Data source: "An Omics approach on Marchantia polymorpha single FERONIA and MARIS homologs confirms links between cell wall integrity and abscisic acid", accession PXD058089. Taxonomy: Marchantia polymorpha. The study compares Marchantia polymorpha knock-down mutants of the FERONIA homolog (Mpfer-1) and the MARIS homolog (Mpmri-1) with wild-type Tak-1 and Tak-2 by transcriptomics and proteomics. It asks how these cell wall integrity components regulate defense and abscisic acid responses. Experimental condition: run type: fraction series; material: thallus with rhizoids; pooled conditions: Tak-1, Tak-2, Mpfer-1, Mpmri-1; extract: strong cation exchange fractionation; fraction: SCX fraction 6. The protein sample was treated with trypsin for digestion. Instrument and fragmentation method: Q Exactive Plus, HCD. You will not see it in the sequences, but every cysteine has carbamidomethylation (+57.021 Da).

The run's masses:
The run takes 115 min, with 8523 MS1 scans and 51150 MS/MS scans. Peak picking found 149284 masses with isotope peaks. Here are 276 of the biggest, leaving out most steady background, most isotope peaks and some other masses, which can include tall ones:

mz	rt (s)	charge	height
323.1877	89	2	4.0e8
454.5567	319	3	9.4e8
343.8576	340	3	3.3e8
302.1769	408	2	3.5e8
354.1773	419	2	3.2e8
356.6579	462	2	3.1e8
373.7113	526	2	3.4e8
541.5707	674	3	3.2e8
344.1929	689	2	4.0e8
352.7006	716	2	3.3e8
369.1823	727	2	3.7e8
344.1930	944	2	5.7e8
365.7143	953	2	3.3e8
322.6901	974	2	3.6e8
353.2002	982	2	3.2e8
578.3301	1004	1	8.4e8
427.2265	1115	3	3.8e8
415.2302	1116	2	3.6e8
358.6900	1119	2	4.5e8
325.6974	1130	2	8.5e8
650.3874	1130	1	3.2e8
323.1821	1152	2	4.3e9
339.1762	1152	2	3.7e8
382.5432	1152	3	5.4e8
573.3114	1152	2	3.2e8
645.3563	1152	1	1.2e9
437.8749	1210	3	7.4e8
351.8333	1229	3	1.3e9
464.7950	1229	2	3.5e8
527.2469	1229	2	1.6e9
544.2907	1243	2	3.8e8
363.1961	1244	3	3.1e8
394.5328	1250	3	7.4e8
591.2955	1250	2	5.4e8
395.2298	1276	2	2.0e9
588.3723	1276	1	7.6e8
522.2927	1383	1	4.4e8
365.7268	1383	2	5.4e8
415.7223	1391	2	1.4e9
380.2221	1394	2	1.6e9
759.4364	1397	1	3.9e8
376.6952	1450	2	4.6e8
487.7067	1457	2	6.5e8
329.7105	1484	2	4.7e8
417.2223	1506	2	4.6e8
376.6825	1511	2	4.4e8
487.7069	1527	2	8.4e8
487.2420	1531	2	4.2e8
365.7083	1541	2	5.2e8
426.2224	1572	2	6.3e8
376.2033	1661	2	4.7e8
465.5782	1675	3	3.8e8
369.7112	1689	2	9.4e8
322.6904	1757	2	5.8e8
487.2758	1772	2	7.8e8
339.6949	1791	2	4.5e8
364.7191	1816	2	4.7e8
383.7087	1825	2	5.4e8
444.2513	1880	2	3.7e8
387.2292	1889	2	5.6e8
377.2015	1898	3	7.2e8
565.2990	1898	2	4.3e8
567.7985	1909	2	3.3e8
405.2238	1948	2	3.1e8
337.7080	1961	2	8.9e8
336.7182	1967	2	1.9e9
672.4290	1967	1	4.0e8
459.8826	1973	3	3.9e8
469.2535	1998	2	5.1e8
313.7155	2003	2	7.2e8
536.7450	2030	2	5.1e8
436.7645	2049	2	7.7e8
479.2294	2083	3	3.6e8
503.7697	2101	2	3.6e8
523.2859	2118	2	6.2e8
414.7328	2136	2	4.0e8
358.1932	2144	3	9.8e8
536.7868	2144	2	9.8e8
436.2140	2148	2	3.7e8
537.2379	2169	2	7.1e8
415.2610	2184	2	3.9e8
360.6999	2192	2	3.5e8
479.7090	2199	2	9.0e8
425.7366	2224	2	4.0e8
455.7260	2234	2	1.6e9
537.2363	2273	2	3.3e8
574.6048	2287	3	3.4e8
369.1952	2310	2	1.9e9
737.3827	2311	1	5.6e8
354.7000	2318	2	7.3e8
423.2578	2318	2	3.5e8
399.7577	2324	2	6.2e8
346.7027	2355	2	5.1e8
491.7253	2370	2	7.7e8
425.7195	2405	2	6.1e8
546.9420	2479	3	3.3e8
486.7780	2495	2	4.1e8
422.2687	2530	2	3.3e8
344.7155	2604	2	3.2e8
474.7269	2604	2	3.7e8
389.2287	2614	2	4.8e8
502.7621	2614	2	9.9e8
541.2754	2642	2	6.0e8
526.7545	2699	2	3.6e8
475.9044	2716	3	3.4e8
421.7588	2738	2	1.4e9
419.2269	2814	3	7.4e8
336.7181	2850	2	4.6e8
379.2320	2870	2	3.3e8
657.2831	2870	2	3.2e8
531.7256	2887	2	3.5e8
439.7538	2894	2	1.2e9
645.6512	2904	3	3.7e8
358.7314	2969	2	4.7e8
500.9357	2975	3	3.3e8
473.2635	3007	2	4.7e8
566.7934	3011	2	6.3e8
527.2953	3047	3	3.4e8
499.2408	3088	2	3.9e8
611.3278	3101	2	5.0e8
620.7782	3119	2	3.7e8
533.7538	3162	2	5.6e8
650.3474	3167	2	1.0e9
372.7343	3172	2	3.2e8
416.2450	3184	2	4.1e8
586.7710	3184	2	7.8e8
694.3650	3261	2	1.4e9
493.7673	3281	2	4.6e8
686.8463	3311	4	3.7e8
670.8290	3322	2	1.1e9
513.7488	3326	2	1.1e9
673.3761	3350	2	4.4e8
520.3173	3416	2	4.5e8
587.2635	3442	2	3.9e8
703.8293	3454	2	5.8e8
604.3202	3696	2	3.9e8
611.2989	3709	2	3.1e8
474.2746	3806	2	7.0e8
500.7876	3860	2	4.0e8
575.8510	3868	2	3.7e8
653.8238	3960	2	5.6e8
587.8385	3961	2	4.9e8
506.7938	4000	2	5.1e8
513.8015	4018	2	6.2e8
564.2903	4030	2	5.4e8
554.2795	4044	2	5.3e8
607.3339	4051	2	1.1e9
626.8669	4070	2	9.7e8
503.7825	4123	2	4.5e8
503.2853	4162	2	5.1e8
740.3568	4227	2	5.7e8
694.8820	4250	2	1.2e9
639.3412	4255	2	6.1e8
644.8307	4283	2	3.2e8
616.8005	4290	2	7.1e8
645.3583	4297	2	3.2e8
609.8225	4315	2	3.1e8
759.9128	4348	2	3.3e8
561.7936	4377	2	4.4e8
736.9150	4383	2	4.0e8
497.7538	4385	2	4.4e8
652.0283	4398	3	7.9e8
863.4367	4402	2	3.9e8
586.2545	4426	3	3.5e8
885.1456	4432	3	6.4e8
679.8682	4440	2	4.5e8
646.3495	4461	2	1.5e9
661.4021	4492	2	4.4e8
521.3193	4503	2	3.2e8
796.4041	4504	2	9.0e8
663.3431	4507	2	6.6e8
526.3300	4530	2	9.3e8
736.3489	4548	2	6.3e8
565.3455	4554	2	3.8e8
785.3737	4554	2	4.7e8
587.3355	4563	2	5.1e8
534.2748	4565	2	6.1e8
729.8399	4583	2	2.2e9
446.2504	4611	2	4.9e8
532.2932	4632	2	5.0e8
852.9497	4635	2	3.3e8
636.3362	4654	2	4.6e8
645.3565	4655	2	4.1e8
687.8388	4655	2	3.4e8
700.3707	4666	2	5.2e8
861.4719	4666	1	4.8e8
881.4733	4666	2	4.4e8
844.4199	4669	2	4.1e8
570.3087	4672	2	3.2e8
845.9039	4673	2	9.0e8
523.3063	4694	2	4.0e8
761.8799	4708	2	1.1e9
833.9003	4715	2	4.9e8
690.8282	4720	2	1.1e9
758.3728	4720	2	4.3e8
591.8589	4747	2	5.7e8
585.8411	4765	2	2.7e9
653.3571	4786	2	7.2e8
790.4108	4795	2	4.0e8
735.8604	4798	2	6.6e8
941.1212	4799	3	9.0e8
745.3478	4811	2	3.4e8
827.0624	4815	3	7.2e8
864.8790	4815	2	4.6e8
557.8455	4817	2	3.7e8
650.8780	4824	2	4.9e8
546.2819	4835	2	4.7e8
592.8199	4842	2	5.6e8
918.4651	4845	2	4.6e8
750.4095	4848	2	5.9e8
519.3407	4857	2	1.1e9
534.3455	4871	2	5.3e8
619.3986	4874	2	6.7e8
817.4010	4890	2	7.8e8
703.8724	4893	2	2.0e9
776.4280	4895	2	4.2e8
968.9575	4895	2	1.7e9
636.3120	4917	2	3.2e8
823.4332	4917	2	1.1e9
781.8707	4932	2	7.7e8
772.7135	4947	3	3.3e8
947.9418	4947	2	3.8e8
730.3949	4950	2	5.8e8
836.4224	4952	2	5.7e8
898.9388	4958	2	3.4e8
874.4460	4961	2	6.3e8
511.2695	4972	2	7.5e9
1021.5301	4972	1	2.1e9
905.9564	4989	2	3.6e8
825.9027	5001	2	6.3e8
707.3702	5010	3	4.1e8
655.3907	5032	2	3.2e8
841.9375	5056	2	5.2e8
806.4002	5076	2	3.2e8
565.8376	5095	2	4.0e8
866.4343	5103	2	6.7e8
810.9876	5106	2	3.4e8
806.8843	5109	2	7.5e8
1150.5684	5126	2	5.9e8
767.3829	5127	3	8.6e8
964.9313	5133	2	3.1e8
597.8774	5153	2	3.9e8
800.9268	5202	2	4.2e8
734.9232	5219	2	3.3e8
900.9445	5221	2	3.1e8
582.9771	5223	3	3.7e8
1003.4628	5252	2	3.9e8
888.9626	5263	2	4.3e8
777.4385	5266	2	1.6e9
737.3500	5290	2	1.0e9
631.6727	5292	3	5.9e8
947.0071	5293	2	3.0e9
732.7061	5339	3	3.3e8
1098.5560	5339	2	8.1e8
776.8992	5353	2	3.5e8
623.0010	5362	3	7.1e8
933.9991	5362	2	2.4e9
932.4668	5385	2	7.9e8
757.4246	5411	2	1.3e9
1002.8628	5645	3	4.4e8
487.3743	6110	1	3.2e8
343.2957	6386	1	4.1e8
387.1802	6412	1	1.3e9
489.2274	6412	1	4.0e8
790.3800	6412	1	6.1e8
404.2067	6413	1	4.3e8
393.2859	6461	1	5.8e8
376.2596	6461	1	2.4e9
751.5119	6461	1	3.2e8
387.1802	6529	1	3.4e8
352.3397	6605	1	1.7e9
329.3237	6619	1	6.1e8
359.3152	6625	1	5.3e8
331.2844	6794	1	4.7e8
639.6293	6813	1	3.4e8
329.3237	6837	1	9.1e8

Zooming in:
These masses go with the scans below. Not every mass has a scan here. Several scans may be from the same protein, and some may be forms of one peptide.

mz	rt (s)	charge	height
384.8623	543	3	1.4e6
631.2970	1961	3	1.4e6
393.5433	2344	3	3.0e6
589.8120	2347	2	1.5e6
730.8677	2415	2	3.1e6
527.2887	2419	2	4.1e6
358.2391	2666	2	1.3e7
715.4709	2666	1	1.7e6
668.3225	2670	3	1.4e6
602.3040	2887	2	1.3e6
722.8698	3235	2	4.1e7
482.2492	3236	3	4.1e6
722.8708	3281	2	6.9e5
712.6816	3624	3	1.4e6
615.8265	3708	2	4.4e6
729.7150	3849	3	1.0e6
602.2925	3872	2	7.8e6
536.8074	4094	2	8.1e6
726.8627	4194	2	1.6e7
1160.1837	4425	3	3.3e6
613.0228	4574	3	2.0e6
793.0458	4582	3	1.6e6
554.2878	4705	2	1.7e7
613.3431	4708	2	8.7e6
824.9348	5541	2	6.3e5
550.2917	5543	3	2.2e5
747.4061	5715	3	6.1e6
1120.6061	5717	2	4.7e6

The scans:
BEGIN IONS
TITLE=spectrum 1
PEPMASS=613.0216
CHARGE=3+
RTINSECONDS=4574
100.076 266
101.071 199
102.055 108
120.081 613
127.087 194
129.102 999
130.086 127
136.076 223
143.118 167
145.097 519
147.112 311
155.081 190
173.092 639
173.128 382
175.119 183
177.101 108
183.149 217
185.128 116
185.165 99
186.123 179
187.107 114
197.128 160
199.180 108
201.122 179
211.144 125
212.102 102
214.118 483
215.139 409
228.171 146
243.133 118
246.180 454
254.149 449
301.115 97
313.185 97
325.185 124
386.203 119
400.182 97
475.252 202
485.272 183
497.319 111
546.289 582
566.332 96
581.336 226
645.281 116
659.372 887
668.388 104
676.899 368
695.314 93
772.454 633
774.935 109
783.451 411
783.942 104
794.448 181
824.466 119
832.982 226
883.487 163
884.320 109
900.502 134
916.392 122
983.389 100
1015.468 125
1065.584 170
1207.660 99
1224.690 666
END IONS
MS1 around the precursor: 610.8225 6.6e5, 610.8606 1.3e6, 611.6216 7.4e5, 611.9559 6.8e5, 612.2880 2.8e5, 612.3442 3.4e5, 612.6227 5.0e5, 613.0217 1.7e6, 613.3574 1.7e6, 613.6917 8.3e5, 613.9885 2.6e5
Ions assigned: y1 +K (147.11) | y2 +V (246.18) | y4 +ND (475.25) | y5 +A (546.29) | y6 +I (659.37) | y7 +I (772.45) | y8 +Q (900.50) | y11 +PNL (1224.69) | y12^2 +K (676.90) | y14^2 +NV (783.45) | y15^2 +V (832.98) | b2 +AT (173.09) | b4 +VN (386.20) | b5 +V (485.27) | b8 +KPN (824.47) | b10 +LQ (1065.58) | y1-18 (129.10) | y1-17 (130.09) | y2-18 (228.17) | y8-17 (883.49) | y11-17 (1207.66) | y12-17^2 (668.39) | y14-17^2 (774.94) | b2-18 (155.08) | b3-18 (254.15) | b11-17^2 (581.34) | a2 (145.10) | int TV-28 (173.13) | int IA (185.13) | int VN-28 (186.12) | int TV (201.12) | int PN (212.10) | int VN (214.12) | int AND (301.12) | int VNV (313.19) | int PNL (325.19) | int ANDV (400.18) | int PNLQI (566.33) | imm. Q (101.07)
Candidate: ATVNVKPNLQIIANDVK
Assignment confidence: near certain, 99%
From: Uncharacterized protein (AXG93_4123s1070, A0A176WM06)

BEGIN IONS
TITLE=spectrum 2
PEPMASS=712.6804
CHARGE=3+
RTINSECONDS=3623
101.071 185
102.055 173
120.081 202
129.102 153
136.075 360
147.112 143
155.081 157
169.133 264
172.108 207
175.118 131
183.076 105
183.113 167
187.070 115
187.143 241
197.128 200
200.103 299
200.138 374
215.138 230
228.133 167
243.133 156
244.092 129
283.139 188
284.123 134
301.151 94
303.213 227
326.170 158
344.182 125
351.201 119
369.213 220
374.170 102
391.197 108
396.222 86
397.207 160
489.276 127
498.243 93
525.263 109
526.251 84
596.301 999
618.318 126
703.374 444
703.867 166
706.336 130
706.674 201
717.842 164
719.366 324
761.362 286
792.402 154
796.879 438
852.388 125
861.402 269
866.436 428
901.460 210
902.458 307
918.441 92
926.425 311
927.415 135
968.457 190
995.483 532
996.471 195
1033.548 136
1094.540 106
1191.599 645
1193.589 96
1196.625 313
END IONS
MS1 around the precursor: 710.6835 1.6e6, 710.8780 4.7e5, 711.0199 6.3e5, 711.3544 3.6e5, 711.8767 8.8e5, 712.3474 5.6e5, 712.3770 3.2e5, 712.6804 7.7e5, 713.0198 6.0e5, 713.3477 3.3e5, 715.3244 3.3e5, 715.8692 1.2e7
Ions assigned: y1 +K (147.11) | y2 +R (303.21) | y4 +AD (489.28) | y5 +E (618.32) | y6 +T (719.37) | y7 +F (866.44) | y8 +E (995.48) | y8^2 (498.24) | y9 +V (1094.54) | y10 +P (1191.60) | y10^2 (596.30) | y13^2 +GGE (717.84) | y14^2 +S (761.36) | y15^2 +A (796.88) | y16^2 +E (861.40) | y18^2 +TL (968.46) | b2 +QA (200.10) | b3 +T (301.15) | y1-18 (129.10) | y16-18^2 (852.39) | b2-17 (183.08) | b3-18 (283.14) | b3-17 (284.12) | b4-18 (396.22) | b4-17 (397.21) | b5-18 (525.26) | b5-17 (526.25) | b10-18 (926.43) | b10-17 (927.42) | a1 (101.07) | a2 (172.11) | precursor-18^3 (706.34) | precursor-17^3 (706.67) | int PV-28 (169.13) | int GE (187.07) | int TL-28 (187.14) | int PV (197.13) | int TL (215.14) | int LE (243.13) | int GGE (244.09) | int EPV (326.17) | int TLE (344.18) | imm. E (102.06) | imm. F (120.08)
Candidate: QATLEASGGEPVEFTEADRK as its M+1 isotope
Assignment confidence: near certain, 99%
From: Fucosyltransferase (AXG93_2139s1030, A0A176WK13)

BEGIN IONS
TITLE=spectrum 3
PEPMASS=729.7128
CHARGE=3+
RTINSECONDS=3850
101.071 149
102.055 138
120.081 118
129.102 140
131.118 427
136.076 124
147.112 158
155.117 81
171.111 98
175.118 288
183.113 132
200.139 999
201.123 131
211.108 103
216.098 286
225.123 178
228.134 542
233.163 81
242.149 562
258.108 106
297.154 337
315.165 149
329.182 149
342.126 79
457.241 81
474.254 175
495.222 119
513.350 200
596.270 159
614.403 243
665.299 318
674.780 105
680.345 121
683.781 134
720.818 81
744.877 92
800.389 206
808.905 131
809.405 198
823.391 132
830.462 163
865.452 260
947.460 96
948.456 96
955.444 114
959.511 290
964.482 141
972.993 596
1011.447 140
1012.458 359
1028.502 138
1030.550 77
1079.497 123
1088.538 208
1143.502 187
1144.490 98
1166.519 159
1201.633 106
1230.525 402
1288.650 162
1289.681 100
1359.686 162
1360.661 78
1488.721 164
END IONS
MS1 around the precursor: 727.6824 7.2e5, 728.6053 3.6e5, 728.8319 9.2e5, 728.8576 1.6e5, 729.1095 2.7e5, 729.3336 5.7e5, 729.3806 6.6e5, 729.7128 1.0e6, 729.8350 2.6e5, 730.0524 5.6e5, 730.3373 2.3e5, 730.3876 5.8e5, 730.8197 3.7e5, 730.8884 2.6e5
Ions assigned: y1 +K (147.11) | y4 +PLR (513.35) | y5 +T (614.40) | y7 +TD (830.46) | y8 +E (959.51) | y9 +E (1088.54) | y10 +L (1201.63) | y11 +S (1288.65) | y12 +A (1359.69) | y13^2 +E (744.88) | y14^2 +Q (808.91) | y15^2 +I (865.45) | y17^2 +SQ (972.99) | b2 +IQ (242.15) | b3 +S (329.18) | b4 +Q (457.24) | y1-18 (129.10) | y3-17^2 (200.14) | y14-17^2 (800.39) | y17-17^2 (964.48) | y18-17^2 (1028.50) | b2-17 (225.12) | b7-18 (809.41) | int SL-18 (183.11) | int SL (201.12) | int QS (216.10) | int QE (258.11) | imm. Q (101.07) | imm. E (102.06)
Candidate: IQSQIQEASLEETDTPLRK as its M+1 isotope
Assignment confidence: near certain, 99%
From: P-type Ca(2+) transporter (MARPO_0013s0119, A0A2R6XIG8)

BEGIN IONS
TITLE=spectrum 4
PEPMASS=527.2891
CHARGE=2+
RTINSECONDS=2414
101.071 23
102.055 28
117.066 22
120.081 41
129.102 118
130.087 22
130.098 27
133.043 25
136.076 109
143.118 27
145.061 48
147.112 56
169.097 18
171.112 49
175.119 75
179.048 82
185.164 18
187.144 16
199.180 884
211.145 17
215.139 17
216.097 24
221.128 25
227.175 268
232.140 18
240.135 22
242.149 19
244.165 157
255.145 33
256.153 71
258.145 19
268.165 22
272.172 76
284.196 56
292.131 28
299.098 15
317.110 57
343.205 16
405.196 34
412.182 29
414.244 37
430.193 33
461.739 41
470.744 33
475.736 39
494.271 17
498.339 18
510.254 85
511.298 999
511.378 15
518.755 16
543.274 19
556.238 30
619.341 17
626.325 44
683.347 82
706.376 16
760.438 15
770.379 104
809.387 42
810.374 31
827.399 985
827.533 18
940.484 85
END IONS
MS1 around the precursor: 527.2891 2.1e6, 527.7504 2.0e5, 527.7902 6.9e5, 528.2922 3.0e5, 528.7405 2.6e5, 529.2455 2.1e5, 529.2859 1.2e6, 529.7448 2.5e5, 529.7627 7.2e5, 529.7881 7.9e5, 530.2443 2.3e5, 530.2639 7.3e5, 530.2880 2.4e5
Ions assigned: y1 +R (175.12) | y2 +P (272.17) | y3 +A (343.21) | y4 +A (414.24) | y5 +P (511.30) | y5^2 (256.15) | y6 +D (626.33) | y7 +G (683.35) | y8 +S (770.38) | y9 +G (827.40) | y10 +L (940.48) | y10^2 (470.74) | b2 +LL (227.18) | b3 +G (284.20) | b6 +SGD (543.27) | y2-17 (255.15) | y5-17 (494.27) | y9-18 (809.39) | y9-17 (810.37) | y9-18^2 (405.20) | y10-18^2 (461.74) | a2 (199.18) | int GS-28 (117.07) | int LG-28 (143.12) | int GS (145.06) | int PA (169.10) | int LG (171.11) | int PAA (240.14) | int LGS (258.15) | int GSGD (317.11)
Candidate: LLGSGDPAAPR
Assignment confidence: near certain, 99%
From: GST N-terminal domain-containing protein (Mp_6g02770, A0AAF6BMW2)

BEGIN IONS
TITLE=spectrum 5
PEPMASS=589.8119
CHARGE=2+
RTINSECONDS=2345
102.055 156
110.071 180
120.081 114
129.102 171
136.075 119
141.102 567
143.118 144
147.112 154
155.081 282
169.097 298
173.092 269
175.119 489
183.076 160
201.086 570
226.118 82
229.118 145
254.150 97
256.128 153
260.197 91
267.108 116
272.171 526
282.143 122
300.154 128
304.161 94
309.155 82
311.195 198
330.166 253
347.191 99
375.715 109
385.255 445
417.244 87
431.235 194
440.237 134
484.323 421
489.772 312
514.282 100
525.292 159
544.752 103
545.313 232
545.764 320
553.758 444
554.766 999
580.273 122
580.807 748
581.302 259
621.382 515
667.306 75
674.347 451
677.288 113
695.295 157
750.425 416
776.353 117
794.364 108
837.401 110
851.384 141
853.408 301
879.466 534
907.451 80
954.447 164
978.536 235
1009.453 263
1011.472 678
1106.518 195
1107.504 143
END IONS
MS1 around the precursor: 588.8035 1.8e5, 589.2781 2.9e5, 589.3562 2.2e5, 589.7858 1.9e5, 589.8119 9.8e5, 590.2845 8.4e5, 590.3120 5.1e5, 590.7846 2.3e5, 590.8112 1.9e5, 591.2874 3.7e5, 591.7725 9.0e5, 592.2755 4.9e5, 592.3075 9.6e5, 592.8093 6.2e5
Ions assigned: y1 +R (175.12) | y2 +P (272.17) | y3 +L (385.26) | y4 +V (484.32) | y5 +H (621.38) | y5^2 (311.20) | y6 +E (750.43) | y6^2 (375.72) | y7 +E (879.47) | y7^2 (440.24) | y8 +V (978.54) | y8^2 (489.77) | y9^2 +A (525.29) | b2 +EA (201.09) | b3 +V (300.15) | b6 +EEH (695.30) | b7 +V (794.36) | b8 +L (907.45) | y7-18^2 (431.24) | b2-18 (183.08) | b3-18 (282.14) | b6-18 (677.29) | b7-18 (776.35) | a1 (102.06) | a2 (173.09) | a6 (667.31) | precursor-18^2 (580.81) | precursor-17^2 (581.30) | int VE (229.12) | int EH (267.11) | imm. H (110.07)
Candidate: EAVEEHVLPR
Assignment confidence: near certain, 99%
From: Uncharacterized protein (AXG93_4123s1070, A0A176WM06)

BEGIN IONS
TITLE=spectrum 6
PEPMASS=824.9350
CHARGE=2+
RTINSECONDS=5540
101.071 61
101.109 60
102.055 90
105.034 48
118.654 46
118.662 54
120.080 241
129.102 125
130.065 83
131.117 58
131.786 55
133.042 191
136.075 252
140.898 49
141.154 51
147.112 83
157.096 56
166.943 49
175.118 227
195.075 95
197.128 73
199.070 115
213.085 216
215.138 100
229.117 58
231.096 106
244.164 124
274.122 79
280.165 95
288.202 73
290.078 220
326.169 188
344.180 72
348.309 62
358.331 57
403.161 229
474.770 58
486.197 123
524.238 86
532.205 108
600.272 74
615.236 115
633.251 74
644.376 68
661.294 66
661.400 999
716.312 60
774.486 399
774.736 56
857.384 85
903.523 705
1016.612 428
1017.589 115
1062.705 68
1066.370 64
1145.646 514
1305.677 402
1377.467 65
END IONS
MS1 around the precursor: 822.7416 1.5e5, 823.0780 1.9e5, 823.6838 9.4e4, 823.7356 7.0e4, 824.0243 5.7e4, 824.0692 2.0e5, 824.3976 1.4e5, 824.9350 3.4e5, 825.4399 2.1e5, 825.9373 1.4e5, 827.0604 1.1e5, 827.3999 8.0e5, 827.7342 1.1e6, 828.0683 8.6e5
Ions assigned: y1 +R (175.12) | y2 +L (288.20) | y5 +PYI (661.40) | y6 +I (774.49) | y7 +E (903.52) | y8 +L (1016.61) | y9 +E (1145.65) | y10 +C (1305.68) | b2 +ET (231.10) | b3 +L (344.18) | b5 +CE (633.25) | y5-17 (644.38) | b2-18 (213.09) | b3-18 (326.17) | b4-18 (486.20) | b5-18 (615.24) | a1 (102.06) | int TL-18 (197.13) | int TL (215.14) | int LC (274.12) | int CE (290.08) | int LCE (403.16) | int CELE (532.21) | imm. C(cam) (133.04) | imm. Y (136.08)
Candidate: ETLCELEIPYILR
Assignment confidence: near certain, 99%
From: GST N-terminal domain-containing protein (Mp_6g02770, A0AAF6BMW2)

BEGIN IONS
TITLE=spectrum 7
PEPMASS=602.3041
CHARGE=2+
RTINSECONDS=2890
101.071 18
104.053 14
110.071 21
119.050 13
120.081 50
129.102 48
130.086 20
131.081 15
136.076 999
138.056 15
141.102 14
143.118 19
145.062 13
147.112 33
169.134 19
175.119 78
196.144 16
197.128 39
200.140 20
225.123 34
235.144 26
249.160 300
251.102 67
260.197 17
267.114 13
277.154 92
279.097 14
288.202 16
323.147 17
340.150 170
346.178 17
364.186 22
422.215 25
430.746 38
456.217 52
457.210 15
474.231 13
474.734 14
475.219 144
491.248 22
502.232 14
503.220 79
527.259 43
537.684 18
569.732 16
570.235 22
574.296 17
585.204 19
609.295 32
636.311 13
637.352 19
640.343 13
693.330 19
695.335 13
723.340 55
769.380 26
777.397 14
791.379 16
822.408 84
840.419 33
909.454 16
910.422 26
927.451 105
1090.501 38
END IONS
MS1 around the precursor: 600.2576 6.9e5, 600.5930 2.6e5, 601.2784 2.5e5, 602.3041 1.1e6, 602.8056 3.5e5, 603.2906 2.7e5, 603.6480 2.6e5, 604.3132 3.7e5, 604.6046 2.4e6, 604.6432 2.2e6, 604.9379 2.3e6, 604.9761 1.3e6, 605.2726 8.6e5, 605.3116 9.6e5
Ions assigned: y4 (456.22) | y5 +A (527.26) | y6 +I (640.34) | y7 +E (769.38) | y8 +A (840.42) | y9 +S (927.45) | y10 +Y (1090.50) | b2 +IY (277.15) | b3 +S (364.19) | y8-18 (822.41) | y9-17 (910.42) | b3-18 (346.18) | b9-18^2 (491.25) | a2 (249.16) | int YS (251.10) | int AHN (323.15) | int AHNV (422.22) | imm. H (110.07) | imm. Y (136.08)
Candidate: IYSAEIAHNVS
Assignment confidence: near certain, 99%
From: Ribosomal protein L32e (AXG93_4875s1540, A0A176WNJ9)

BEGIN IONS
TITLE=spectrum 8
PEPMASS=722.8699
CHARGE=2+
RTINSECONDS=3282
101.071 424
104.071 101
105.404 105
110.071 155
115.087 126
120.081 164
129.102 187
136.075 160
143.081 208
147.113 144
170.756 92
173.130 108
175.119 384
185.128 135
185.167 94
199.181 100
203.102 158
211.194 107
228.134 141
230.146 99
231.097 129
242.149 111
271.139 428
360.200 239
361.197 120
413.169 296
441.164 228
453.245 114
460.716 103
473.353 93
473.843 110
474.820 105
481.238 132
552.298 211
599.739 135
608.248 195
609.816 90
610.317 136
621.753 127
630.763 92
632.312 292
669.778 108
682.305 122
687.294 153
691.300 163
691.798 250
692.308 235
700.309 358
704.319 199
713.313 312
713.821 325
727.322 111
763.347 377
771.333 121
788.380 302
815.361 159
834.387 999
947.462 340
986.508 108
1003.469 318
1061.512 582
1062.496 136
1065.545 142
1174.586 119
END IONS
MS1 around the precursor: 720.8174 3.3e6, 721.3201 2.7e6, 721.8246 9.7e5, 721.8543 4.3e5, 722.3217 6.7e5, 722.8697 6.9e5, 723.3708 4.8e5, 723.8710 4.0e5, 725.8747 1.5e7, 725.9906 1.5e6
Ions assigned: y1 +R (175.12) | y3 +NA (360.20) | y6 +TNG (632.31) | y7 +M (763.35) | y8 +A (834.39) | y9 +I (947.46) | y10 +N (1061.51) | y11 +L (1174.59) | b2 +AA (143.08) | b3 +Q (271.14) | b5-17 (481.24) | a2 (115.09) | imm. Q (101.07)
Candidate: AAQLNIAMTNGNAR
Assignment confidence: near certain, 99%
From: Ribosomal protein L32e (AXG93_4875s1540, A0A176WNJ9)

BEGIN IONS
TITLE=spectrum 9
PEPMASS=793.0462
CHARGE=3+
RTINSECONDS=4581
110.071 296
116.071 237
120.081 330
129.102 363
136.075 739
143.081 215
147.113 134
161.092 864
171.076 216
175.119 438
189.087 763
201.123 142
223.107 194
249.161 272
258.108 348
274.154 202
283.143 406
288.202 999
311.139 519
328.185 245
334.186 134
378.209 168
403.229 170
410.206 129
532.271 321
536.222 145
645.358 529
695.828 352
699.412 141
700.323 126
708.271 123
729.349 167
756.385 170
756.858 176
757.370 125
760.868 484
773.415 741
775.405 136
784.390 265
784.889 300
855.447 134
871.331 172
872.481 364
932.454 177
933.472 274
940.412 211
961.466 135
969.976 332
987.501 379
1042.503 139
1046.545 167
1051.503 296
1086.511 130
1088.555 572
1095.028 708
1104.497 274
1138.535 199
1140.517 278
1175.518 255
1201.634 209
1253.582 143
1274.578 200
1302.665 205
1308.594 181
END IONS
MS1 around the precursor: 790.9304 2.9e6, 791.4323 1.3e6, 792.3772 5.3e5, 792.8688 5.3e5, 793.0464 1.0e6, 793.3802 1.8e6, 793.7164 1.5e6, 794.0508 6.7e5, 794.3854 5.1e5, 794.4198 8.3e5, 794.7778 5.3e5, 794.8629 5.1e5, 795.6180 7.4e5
Ions assigned: y1 +R (175.12) | y2 +L (288.20) | y3 +D (403.23) | y4 +E (532.27) | y5 +I (645.36) | y6 +Q (773.42) | y7 +V (872.48) | y8 +D (987.50) | y9 +T (1088.56) | y10 +L (1201.63) | y11 +T (1302.67) | y15^2 (855.45) | y17^2 +ND (969.98) | y18^2 +Y (1051.50) | y19^2 +S (1095.03) | y20^2 +S (1138.54) | b2 +TS (189.09) | y6-17 (756.39) | y6-18^2 (378.21) | y13-18^2 (775.41) | y17-17^2 (961.47) | y18-18^2 (1042.50) | y19-17^2 (1086.51) | b2-18 (171.08) | b3-18 (258.11) | a2 (161.09) | int AA (143.08) | imm. H (110.07) | imm. Y (136.08)
Candidate: TSSYNDAAHQTLTDVQIEDLR
Assignment confidence: near certain, 99%
From: Xyloglucan endotransglucosylase/hydrolase (AXG93_948s1450, A0A176VIY7)

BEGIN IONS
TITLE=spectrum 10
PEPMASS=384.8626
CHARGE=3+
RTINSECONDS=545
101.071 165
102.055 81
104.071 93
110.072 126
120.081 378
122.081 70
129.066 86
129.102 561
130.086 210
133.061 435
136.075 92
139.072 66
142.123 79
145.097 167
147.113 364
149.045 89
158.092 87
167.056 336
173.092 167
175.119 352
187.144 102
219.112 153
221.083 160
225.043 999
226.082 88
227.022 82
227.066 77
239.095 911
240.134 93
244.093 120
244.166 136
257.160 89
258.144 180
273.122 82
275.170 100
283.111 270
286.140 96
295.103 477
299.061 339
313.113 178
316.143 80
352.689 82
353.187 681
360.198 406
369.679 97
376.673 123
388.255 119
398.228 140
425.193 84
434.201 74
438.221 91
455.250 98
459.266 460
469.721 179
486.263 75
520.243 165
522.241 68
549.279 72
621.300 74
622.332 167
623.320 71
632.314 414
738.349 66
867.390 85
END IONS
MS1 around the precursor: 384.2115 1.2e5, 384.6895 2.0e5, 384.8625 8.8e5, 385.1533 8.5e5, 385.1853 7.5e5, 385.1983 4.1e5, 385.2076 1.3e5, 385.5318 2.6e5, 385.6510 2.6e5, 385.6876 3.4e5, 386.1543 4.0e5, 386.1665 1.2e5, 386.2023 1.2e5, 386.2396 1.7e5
Ions assigned: y1 +K (147.11) | y2 +P (244.17) | y4 +QN (486.26) | y5 +H (623.32) | y6 +D (738.35) | y6^2 (369.68) | y7 +E (867.39) | y7^2 (434.20) | y8^2 +A (469.72) | y9^2 +T (520.24) | y1-18 (129.10) | y1-17 (130.09) | y7-18^2 (425.19) | a2 (187.14) | imm. Q (101.07) | imm. E (102.06) | imm. H (110.07)
Candidate: LTAEDHQNPK
Assignment confidence: very likely, 90%
Runners-up: DQNGNHVIQK (long shot, 5%)
More than one peptide fits the precursor and some of the fragments.
From: Fucosyltransferase (AXG93_2139s1030, A0A176WK13)

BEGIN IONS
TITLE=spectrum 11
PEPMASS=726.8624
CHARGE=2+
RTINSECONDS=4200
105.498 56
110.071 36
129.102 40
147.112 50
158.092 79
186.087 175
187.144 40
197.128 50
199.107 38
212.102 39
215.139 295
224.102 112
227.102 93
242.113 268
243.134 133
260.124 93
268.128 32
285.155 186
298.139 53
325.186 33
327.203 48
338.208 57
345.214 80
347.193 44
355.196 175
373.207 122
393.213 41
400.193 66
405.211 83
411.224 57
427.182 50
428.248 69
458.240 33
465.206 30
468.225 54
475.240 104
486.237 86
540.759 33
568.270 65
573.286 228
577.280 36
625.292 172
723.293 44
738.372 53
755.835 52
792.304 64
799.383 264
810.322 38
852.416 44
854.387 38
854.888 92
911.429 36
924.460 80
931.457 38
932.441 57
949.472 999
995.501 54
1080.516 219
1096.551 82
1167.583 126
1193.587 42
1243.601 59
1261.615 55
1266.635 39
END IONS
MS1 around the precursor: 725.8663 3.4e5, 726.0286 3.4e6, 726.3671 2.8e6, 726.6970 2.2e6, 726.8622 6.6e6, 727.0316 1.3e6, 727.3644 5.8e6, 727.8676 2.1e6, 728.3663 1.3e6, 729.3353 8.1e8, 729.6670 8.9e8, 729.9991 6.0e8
Ions assigned: y1 +K (147.11) | y4 +GSN (405.21) | y5 +Y (568.27) | y6 +G (625.29) | y7 +I (738.37) | y8 +N (852.42) | y9 +P (949.47) | y9^2 (475.24) | y10 +M (1080.52) | y10^2 (540.76) | y11 +L (1193.59) | b3 +GTT (260.12) | b4 +L (373.21) | y1-18 (129.10) | y9-18 (931.46) | y9-17 (932.44) | b3-18 (242.11) | b4-18 (355.20) | b5-18 (486.24) | a4 (345.21) | int TL-28 (187.14) | int TL-18 (197.13) | int PN (212.10) | int TL (215.14) | int PNI (325.19)
Candidate: GTTLMPNIGYGSNK
Assignment confidence: near certain, 99%
From: Ribosomal protein L32e (AXG93_4875s1540, A0A176WNJ9)
Looks chimeric with: NAVATASIFTAEEK (2+, m/z 726.37): b2 (186.09) | b3 (285.16) | y5 (577.28) | y8 (924.46) | y9 (995.50) | y10 (1096.55) | y11 (1167.58)

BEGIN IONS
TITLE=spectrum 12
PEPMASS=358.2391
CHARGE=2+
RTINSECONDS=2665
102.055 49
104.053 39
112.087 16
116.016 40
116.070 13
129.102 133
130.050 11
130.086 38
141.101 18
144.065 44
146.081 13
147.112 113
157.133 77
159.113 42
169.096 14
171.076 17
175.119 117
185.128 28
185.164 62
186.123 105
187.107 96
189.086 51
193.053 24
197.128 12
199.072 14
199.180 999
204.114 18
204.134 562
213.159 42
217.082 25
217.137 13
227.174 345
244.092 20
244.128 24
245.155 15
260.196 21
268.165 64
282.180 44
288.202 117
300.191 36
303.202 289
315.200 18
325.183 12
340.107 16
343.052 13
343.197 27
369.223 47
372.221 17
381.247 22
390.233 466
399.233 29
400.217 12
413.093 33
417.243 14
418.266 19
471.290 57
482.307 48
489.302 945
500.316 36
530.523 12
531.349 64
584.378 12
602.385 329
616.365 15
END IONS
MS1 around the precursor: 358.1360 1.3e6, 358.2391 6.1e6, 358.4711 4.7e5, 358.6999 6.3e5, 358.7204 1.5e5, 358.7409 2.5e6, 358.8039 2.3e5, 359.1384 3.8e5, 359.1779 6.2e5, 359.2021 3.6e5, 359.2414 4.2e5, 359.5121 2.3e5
Ions assigned: y1 +K (147.11) | y2 +G (204.13) | y3 +V (303.20) | y4 +S (390.23) | y5 +V (489.30) | y5^2 (245.16) | y6 +L (602.39) | b2 +LL (227.17) | y1-18 (129.10) | y1-17 (130.09) | y2-18 (186.12) | y2-17 (187.11) | y4-18 (372.22) | y5-18 (471.29) | y6-18 (584.38) | a2 (199.18) | int LV-28 (185.16) | int LV (213.16) | int SVG (244.13) | int LVS-18 (282.18) | int LVS (300.19) | int VSVG (343.20)
Candidate: LLVSVGK
Assignment confidence: near certain, 98%
From: Uncharacterized protein (AXG93_4123s1070, A0A176WM06)

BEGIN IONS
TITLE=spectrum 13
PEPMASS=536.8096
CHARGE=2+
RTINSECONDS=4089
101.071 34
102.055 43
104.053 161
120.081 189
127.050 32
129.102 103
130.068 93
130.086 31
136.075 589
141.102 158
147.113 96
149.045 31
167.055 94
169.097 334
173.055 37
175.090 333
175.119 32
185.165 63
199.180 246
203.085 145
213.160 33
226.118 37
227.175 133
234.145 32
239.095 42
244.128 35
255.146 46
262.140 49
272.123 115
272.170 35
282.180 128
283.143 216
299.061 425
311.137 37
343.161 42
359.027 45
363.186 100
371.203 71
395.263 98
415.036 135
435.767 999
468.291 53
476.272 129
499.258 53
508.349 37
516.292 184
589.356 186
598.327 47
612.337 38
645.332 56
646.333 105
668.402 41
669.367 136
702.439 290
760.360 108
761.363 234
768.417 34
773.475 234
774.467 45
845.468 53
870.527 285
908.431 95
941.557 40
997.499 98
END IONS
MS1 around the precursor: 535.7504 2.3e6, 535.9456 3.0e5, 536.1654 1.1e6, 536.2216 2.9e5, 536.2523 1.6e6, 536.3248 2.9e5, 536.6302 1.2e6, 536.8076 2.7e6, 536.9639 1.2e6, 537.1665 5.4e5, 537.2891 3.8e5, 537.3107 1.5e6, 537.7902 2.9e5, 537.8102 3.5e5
Ions assigned: y1 +K (147.11) | y2 +D (262.14) | y3 +T (363.19) | y4 +L (476.27) | y5 +I (589.36) | y6 +I (702.44) | y7 +A (773.48) | y8 +P (870.53) | y8^2 (435.77) | y9 +A (941.56) | b2 +MA (203.09) | y1-18 (129.10) | y1-17 (130.09) | y2-18 (244.13) | a2 (175.09) | int PAI (282.18) | int PAII (395.26) | int PAIIL (508.35) | imm. M (104.05)
Candidate: MAPAIILTDK
Assignment confidence: near certain, 99%
From: Core domain-containing protein (AXG93_3719s1080, A0A176VM51)

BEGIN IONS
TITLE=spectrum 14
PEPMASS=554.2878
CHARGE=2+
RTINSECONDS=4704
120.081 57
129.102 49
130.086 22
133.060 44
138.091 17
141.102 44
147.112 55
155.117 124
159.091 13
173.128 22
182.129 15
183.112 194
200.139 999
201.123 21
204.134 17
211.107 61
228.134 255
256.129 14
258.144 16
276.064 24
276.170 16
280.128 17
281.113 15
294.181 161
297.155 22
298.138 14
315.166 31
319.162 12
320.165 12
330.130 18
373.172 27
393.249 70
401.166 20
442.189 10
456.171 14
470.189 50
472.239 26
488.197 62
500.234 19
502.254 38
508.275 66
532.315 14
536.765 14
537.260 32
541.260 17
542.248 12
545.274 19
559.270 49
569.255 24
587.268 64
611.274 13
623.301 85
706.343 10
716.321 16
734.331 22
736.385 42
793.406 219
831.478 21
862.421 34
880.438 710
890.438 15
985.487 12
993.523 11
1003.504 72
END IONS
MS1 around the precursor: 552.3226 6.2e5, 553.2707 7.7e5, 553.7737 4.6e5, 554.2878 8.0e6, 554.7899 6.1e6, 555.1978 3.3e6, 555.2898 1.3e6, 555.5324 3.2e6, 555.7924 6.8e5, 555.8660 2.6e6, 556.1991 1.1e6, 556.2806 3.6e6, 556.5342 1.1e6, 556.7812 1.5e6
Ions assigned: y1 +K (147.11) | y2 +F (294.18) | y3 +V (393.25) | y4 +D (508.28) | y5 +D (623.30) | y6 +L (736.39) | y7 +G (793.41) | y8 +S (880.44) | y9 +L (993.52) | b2 +NL (228.13) | b3 +S (315.17) | y1-18 (129.10) | y1-17 (130.09) | y2-18 (276.17) | y8-18 (862.42) | b2-17 (211.11) | b3-18 (297.16) | b3-17 (298.14) | a2 (200.14) | int LS-28 (173.13) | int LS-18 (183.11) | int LS (201.12) | int LSG (258.14) | int DDV (330.13) | int SGLD (373.17) | int GLDD (401.17) | imm. F (120.08)
Candidate: NLSGLDDVFK
Assignment confidence: near certain, 99%
From: [phosphatase 2A protein]-leucine-carboxy methyltransferase (AXG93_1962s1680, A0A176WFC7)

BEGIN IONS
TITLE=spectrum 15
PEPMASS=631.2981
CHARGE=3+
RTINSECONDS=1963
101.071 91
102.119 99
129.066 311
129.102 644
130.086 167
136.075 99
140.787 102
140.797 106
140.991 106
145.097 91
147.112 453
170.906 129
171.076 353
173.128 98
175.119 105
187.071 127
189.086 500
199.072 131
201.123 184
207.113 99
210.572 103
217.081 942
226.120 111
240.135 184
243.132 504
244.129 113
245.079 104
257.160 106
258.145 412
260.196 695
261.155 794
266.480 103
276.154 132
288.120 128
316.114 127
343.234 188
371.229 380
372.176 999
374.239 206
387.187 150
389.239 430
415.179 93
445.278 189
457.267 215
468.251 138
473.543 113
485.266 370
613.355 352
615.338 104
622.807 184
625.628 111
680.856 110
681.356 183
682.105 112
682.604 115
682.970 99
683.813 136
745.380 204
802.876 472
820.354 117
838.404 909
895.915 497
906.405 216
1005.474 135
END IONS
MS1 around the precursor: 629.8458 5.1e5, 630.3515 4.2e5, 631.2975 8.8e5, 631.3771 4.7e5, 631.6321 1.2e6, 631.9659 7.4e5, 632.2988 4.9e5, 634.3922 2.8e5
Ions assigned: y1 +K (147.11) | y2 +E (276.15) | y7 (906.41) | y8 +V (1005.47) | y11^2 +VQK (680.86) | y12^2 +E (745.38) | y13^2 +D (802.88) | y14^2 +A (838.40) | y15^2 +D (895.92) | b2 +TD (217.08) | b3 +A (288.12) | y1-18 (129.10) | y1-17 (130.09) | y2-18 (258.15) | y3-18 (387.19) | y10-17^2 (622.81) | b2-18 (199.07) | a2 (189.09) | precursor-17^3 (625.63) | int ADE (316.11) | int ADEV (415.18) | imm. Q (101.07) | y11^2 iso1 (681.36)
Candidate: TDADEVQKVEEKDEEK
Assignment confidence: near certain, 99%
From: GST N-terminal domain-containing protein (Mp_6g02770, A0AAF6BMW2)

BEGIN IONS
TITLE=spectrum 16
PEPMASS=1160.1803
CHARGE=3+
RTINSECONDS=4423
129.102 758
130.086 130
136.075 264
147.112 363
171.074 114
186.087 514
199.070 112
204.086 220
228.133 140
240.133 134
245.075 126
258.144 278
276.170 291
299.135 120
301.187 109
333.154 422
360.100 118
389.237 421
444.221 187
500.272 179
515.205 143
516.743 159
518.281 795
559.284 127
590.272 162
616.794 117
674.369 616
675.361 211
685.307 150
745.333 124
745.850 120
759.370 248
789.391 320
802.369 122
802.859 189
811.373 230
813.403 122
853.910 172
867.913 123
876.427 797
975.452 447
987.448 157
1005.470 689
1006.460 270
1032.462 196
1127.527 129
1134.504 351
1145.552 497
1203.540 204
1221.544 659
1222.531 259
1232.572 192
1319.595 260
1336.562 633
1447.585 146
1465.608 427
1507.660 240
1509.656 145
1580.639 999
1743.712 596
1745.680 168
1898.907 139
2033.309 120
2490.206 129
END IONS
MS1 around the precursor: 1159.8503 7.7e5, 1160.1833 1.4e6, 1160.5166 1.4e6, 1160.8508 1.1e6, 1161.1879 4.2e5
Ions assigned: none
Candidate: no confident match

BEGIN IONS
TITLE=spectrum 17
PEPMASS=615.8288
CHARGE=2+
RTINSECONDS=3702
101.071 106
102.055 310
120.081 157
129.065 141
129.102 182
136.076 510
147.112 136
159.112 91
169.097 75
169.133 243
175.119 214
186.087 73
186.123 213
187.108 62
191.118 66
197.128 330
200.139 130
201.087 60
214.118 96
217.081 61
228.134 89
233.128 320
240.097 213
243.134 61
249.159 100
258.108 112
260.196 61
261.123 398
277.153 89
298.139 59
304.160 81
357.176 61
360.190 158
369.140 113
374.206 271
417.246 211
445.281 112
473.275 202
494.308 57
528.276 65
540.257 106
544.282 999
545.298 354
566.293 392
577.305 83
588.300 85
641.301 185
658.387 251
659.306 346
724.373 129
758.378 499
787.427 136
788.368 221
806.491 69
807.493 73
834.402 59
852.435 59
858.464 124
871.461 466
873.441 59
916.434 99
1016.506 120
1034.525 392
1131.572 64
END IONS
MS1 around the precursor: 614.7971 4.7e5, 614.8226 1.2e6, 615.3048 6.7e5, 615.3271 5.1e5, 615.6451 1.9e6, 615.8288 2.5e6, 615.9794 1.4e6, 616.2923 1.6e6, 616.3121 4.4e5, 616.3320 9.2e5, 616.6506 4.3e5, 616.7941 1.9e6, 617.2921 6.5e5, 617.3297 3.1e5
Ions assigned: y1 +R (175.12) | y5 (544.28) | y6 +D (659.31) | y7 +V (758.38) | y8 +L (871.46) | y9 +Y (1034.53) | y10 +P (1131.57) | y10^2 (566.29) | b2 +VP (197.13) | b3 +Y (360.19) | b4 +L (473.28) | y6-18 (641.30) | y9-18 (1016.51) | a2 (169.13) | a4 (445.28) | int PY-28 (233.13) | int YL-28 (249.16) | int PY (261.12) | int YL (277.15) | int PYL (374.21) | int PYLVD (588.30) | imm. Y (136.08)
Candidate: VPYLVDPNTGR
Assignment confidence: near certain, 99%
From: GST N-terminal domain-containing protein (Mp_6g02770, A0AAF6BMW2)

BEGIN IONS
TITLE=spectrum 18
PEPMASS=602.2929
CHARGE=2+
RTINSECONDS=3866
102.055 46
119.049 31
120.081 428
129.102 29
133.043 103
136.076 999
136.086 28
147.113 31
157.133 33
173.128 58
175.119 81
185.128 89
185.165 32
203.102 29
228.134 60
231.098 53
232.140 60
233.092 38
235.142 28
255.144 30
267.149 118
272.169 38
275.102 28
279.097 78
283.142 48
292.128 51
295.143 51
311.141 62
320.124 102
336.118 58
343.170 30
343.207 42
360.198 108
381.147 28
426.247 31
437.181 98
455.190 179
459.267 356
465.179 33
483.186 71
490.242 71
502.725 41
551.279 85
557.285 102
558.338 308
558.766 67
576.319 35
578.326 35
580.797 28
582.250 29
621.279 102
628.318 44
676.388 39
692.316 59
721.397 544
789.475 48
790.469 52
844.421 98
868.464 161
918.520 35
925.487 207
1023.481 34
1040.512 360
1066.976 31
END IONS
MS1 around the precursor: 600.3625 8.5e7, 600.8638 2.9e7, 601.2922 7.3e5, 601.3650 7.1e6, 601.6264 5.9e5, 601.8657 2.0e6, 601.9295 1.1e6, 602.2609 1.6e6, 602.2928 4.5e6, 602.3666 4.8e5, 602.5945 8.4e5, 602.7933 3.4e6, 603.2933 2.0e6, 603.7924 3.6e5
Ions assigned: y1 +R (175.12) | y2 +G (232.14) | y3 +Q (360.20) | y4 +V (459.27) | y5 +V (558.34) | y6 +Y (721.40) | y7 +F (868.46) | y8 +G (925.49) | y9 +N(+0.98) (1040.51) | b2 +YN(+0.98) (279.10) | b3 +G (336.12) | b4 +F (483.19) | y3-17 (343.17) | y9-17 (1023.48) | b4-18 (465.18) | a4 (455.19) | int VQ (228.13) | int FY-28 (283.14) | int FY (311.14) | int N(+0.98)GF (320.12) | imm. F (120.08) | imm. Y (136.08)
Candidate: YN(+0.98)GFYVVQGR
Assignment confidence: near certain, 99%
From: Dirigent protein (Mp_3g22420, A0AAF6B3L4)

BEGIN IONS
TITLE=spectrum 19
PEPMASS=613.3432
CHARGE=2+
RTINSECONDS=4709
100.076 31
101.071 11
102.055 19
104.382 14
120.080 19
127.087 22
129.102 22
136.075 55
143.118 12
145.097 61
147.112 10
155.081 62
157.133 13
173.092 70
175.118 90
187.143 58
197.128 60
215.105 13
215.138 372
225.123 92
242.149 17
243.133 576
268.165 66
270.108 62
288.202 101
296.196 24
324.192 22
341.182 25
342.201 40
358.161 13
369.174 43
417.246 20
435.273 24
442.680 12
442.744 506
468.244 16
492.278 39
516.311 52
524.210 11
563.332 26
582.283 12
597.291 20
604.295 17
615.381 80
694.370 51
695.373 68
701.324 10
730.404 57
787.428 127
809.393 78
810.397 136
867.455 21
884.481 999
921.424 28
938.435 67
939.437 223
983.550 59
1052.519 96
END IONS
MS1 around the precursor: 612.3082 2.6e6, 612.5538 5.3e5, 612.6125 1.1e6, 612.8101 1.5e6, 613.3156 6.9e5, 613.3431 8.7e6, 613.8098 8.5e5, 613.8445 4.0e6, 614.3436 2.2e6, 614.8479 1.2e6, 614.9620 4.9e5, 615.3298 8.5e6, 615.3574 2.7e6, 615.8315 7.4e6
Ions assigned: y1 +R (175.12) | y2 +L (288.20) | y3 +E (417.25) | y4 +V (516.31) | y5 +V (615.38) | y6 +D (730.40) | y7 +G (787.43) | y8 +P (884.48) | y8^2 (442.74) | y9 +V (983.55) | y9^2 (492.28) | b2 +EL (243.13) | b3 +V (342.20) | y8-17 (867.46) | b2-18 (225.12) | b3-18 (324.19) | a1 (102.06) | a2 (215.14) | int PG-28 (127.09) | int PG (155.08) | int VP (197.13) | int PGD (270.11) | int VPGD (369.17) | int PGDVV (468.24) | int PGDVVE (597.29)
Candidate: ELVPGDVVELR
Assignment confidence: near certain, 99%
From: P-type Ca(2+) transporter (MARPO_0013s0119, A0A2R6XIG8)
Looks chimeric with: ATIEDMQFLR (2+, m/z 612.31): b2 (173.09) | y3 (435.27) | y4 (563.33) | y5 (694.37) | y6 (809.39) | y7 (938.44)

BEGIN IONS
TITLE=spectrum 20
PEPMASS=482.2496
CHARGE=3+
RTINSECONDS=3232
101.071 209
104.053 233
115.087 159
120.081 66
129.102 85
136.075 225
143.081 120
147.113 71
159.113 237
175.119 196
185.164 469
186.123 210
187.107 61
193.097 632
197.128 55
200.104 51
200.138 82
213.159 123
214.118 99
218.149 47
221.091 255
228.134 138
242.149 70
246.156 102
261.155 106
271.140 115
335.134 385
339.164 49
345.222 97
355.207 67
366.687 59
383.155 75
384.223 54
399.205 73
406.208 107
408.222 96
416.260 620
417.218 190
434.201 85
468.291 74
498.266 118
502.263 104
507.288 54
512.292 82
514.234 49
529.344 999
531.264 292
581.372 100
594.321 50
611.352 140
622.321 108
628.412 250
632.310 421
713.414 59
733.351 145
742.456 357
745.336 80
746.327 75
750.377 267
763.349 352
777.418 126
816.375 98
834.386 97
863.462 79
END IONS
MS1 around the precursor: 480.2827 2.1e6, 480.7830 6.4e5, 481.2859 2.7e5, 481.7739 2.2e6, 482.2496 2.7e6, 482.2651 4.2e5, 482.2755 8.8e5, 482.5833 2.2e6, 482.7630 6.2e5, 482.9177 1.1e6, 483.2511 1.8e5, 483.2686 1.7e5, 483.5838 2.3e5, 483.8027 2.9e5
Same neutral mass as scan 8, in a different charge state. The peaks in common include that scan's b2, b3, y1, y6, y7 and y8.
Ions assigned: y1 +R (175.12) | y2 +A (246.16) | y4 +GN (417.22) | y5 +N (531.26) | y6 +T (632.31) | y7 +M (763.35) | y8 +A (834.39) | b2 +AA (143.08) | b3 +Q (271.14) | b4 +L (384.22) | b5 +N (498.27) | b6 +I (611.35) | y5-17 (514.23) | y7-18 (745.34) | y7-17 (746.33) | y8-18 (816.38) | b6-17 (594.32) | a2 (115.09) | imm. Q (101.07) | imm. M (104.05)
Candidate: AAQLNIAMTNGNAR
Assignment confidence: near certain, 99%
From: Ribosomal protein L32e (AXG93_4875s1540, A0A176WNJ9)

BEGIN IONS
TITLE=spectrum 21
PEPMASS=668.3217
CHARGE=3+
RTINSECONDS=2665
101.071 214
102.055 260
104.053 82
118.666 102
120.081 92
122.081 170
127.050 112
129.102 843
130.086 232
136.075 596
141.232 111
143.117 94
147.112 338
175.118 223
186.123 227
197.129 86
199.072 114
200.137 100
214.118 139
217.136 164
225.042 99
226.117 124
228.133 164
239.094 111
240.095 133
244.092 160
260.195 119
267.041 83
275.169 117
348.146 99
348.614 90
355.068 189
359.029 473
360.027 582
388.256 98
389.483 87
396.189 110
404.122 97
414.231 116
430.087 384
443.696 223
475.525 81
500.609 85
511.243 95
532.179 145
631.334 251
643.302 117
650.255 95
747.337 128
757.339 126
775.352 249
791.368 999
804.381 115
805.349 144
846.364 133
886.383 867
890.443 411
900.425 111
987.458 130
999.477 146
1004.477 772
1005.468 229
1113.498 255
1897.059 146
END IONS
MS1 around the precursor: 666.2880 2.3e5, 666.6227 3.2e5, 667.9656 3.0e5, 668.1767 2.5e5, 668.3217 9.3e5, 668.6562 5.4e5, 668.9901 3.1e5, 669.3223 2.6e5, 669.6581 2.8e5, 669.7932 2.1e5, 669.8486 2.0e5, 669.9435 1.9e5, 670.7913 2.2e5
Ions assigned: y1 +K (147.11) | y2 +L (260.20) | y3 +Q (388.26) | y5 +NE (631.33) | y6 +C (791.37) | y6^2 (396.19) | y7 +V (890.44) | y8 +N (1004.48) | b4 (414.23) | b6 +ND (643.30) | b7 +N (757.34) | b8 +E (886.38) | b8^2 (443.70) | b9 +I (999.48) | b10 +N (1113.50) | y1-18 (129.10) | y1-17 (130.09) | y8-17 (987.46) | b5-17 (511.24) | int CNE (404.12) | int CNEQ (532.18) | imm. Q (101.07) | imm. E (102.06)
Candidate: VKGENDNEINVCNEQLK
Assignment confidence: near certain, 99%
From: Xyloglucan endotransglucosylase/hydrolase (AXG93_948s1450, A0A176VIY7)

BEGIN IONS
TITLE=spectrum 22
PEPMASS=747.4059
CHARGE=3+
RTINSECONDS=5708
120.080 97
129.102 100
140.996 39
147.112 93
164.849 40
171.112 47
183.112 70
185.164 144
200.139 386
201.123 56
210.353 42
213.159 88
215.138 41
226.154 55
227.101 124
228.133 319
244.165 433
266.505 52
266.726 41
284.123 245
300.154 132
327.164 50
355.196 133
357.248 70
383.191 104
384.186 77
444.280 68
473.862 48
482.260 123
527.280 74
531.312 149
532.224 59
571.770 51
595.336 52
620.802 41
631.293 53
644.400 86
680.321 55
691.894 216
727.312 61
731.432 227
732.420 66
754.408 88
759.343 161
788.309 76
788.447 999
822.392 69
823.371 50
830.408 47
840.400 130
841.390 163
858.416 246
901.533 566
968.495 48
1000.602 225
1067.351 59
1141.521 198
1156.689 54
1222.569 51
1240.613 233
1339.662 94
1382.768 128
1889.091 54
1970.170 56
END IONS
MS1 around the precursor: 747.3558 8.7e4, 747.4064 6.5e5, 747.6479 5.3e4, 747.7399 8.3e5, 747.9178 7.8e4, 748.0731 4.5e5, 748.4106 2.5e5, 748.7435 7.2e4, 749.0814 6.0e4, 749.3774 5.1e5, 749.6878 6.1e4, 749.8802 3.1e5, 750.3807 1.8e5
Ions assigned: y1 +K (147.11) | y2 +P (244.17) | y3 +L (357.25) | y4 +S (444.28) | y5 +S (531.31) | y6 +I (644.40) | y7 +S (731.43) | y8 +G (788.45) | y9 +I (901.53) | y10 +V (1000.60) | y12 +GV (1156.69) | y14^2 +PE (691.89) | b2 +NL (228.13) | b7 (759.34) | b8 +V (858.42) | b13 (1339.66) | y1-18 (129.10) | y2-18 (226.15) | y15-18^2 (732.42) | b4-18 (384.19) | b8-18 (840.40) | b8-17 (841.39) | a2 (200.14) | int IG (171.11) | int LS-18 (183.11) | int VI-28 (185.16) | int LS (201.12) | int VI (213.16) | int PE (227.10) | int PEG (284.12) | int VPEG (383.19) | int PEGVV (482.26)
Candidate: NLSSLEDVPEGVVIGSISSLPK
Assignment confidence: near certain, 99%
From: Uncharacterized protein (AXG93_4123s1070, A0A176WM06)

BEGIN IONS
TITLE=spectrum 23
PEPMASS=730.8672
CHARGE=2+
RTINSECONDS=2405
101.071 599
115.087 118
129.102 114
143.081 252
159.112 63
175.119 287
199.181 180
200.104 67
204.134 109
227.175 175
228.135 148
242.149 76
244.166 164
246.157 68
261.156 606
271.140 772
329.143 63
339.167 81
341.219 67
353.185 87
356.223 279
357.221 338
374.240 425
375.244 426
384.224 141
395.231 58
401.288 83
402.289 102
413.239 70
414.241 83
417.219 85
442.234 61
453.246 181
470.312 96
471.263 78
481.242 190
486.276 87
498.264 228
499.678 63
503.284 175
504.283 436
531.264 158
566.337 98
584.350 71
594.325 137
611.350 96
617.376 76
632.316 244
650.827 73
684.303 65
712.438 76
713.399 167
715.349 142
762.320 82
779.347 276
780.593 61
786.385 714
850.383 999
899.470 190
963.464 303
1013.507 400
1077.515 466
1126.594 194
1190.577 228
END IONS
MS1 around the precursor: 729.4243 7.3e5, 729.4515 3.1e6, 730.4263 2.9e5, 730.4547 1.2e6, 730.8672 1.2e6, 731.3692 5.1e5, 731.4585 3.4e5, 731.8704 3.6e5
Compared with scan 20, this peptide measures about 15.99 Da heavier. The peaks in common include that scan's b4, b5, b6, y1, y2, y4, y5 and y6. Shifted by that mass: that scan's y7 to 779.35, y8 to 850.38.
Ions assigned: y1 +R (175.12) | y2 +A (246.16) | y4 +GN (417.22) | y5 +N (531.26) | y6 +T (632.32) | y7 +M(+15.99) (779.35) | y8 +A (850.38) | y9 +I (963.46) | y10 +N (1077.52) | y11 +L (1190.58) | b2 +AA (143.08) | b3 +Q (271.14) | b4 +L (384.22) | b5 +N (498.26) | b6 +I (611.35) | y7-64 (715.35) | y7-17 (762.32) | y8-64 (786.39) | y9-64 (899.47) | y10-64 (1013.51) | y11-64 (1126.59) | y12-18^2 (650.83) | b5-17 (481.24) | b6-17 (594.33) | a2 (115.09) | int LNI (341.22) | imm. Q (101.07)
Candidate: AAQLNIAM(+15.99)TNGNAR
Assignment confidence: near certain, 99%
From: Ribosomal protein L32e (AXG93_4875s1540, A0A176WNJ9)

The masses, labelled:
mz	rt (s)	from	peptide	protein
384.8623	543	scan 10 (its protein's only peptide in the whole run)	LTAEDHQNPK	Fucosyltransferase (A0A176WK13) (rests on one peptide)
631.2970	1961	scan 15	TDADEVQKVEEKDEEK	GST N-terminal domain-containing protein (A0AAF6BMW2)
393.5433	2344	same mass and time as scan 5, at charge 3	EAVEEHVLPR	Uncharacterized protein (A0A176WM06)
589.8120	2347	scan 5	EAVEEHVLPR	Uncharacterized protein (A0A176WM06)
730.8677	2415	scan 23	AAQLNIAM(+15.99)TNGNAR	Ribosomal protein L32e (A0A176WNJ9)
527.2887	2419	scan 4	LLGSGDPAAPR	GST N-terminal domain-containing protein (A0AAF6BMW2)
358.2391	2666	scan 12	LLVSVGK	Uncharacterized protein (A0A176WM06)
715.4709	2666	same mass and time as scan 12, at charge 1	LLVSVGK	Uncharacterized protein (A0A176WM06)
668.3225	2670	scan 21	VKGENDNEINVCNEQLK	Xyloglucan endotransglucosylase/hydrolase (A0A176VIY7)
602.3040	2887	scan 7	IYSAEIAHNVS	Ribosomal protein L32e (A0A176WNJ9)
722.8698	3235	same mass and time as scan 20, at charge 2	AAQLNIAMTNGNAR	Ribosomal protein L32e (A0A176WNJ9)
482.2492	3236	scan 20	AAQLNIAMTNGNAR	Ribosomal protein L32e (A0A176WNJ9)
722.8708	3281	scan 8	AAQLNIAMTNGNAR	Ribosomal protein L32e (A0A176WNJ9)
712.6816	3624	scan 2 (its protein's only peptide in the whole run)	QATLEASGGEPVEFTEADRK as its M+1 isotope	Fucosyltransferase (A0A176WK13) (rests on one peptide)
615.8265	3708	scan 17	VPYLVDPNTGR	GST N-terminal domain-containing protein (A0AAF6BMW2)
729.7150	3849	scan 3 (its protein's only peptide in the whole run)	IQSQIQEASLEETDTPLRK as its M+1 isotope	P-type Ca(2+) transporter (A0A2R6XIG8) (rests on one peptide)
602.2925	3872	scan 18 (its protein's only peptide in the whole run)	YN(+0.98)GFYVVQGR	Dirigent protein (A0AAF6B3L4) (rests on one peptide)
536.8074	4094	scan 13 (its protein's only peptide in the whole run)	MAPAIILTDK	Core domain-containing protein (A0A176VM51) (rests on one peptide)
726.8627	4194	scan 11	GTTLMPNIGYGSNK	Ribosomal protein L32e (A0A176WNJ9)
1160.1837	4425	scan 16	unassigned	-
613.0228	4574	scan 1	ATVNVKPNLQIIANDVK	Uncharacterized protein (A0A176WM06)
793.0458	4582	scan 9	TSSYNDAAHQTLTDVQIEDLR	Xyloglucan endotransglucosylase/hydrolase (A0A176VIY7)
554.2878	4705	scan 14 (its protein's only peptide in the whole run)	NLSGLDDVFK	[phosphatase 2A protein]-leucine-carboxy methyltransferase (A0A176WFC7) (rests on one peptide)
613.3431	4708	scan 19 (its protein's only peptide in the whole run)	ELVPGDVVELR	P-type Ca(2+) transporter (A0A2R6XIG8) (rests on one peptide)
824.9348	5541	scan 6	ETLCELEIPYILR	GST N-terminal domain-containing protein (A0AAF6BMW2)
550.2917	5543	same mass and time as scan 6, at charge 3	ETLCELEIPYILR	GST N-terminal domain-containing protein (A0AAF6BMW2)
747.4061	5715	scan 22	NLSSLEDVPEGVVIGSISSLPK	Uncharacterized protein (A0A176WM06)
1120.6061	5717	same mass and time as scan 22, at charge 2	NLSSLEDVPEGVVIGSISSLPK	Uncharacterized protein (A0A176WM06)

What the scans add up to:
- Scans 1, 5, 12 and 22: 4 peptides of Uncharacterized protein (AXG93_4123s1070, A0A176WM06). These scans cover residues 215-246, 311-317 and 480-496 of its 571 residues.
- Scans 2 and 10: 2 peptides of Fucosyltransferase (AXG93_2139s1030, A0A176WK13). These scans cover residues 174-193 and 510-519 of its 695 residues.
- Scans 3 and 19: 2 peptides of P-type Ca(2+) transporter (MARPO_0013s0119, A0A2R6XIG8). These scans cover residues 147-157 and 237-255 of its 1071 residues.
- Scans 4, 6, 15 and 17: 4 peptides of GST N-terminal domain-containing protein (Mp_6g02770, A0AAF6BMW2). These scans cover residues 84-99, 114-124, 302-314 and 335-345 of its 365 residues.
- Scans 7, 8, 11, 20 and 23: 3 peptides of Ribosomal protein L32e (AXG93_4875s1540, A0A176WNJ9). These scans cover residues 49-62, 92-102 and 113-126 of its 133 residues.
- Scans 9 and 21: 2 peptides of Xyloglucan endotransglucosylase/hydrolase (AXG93_948s1450, A0A176VIY7). These scans cover residues 293-330 of its 360 residues.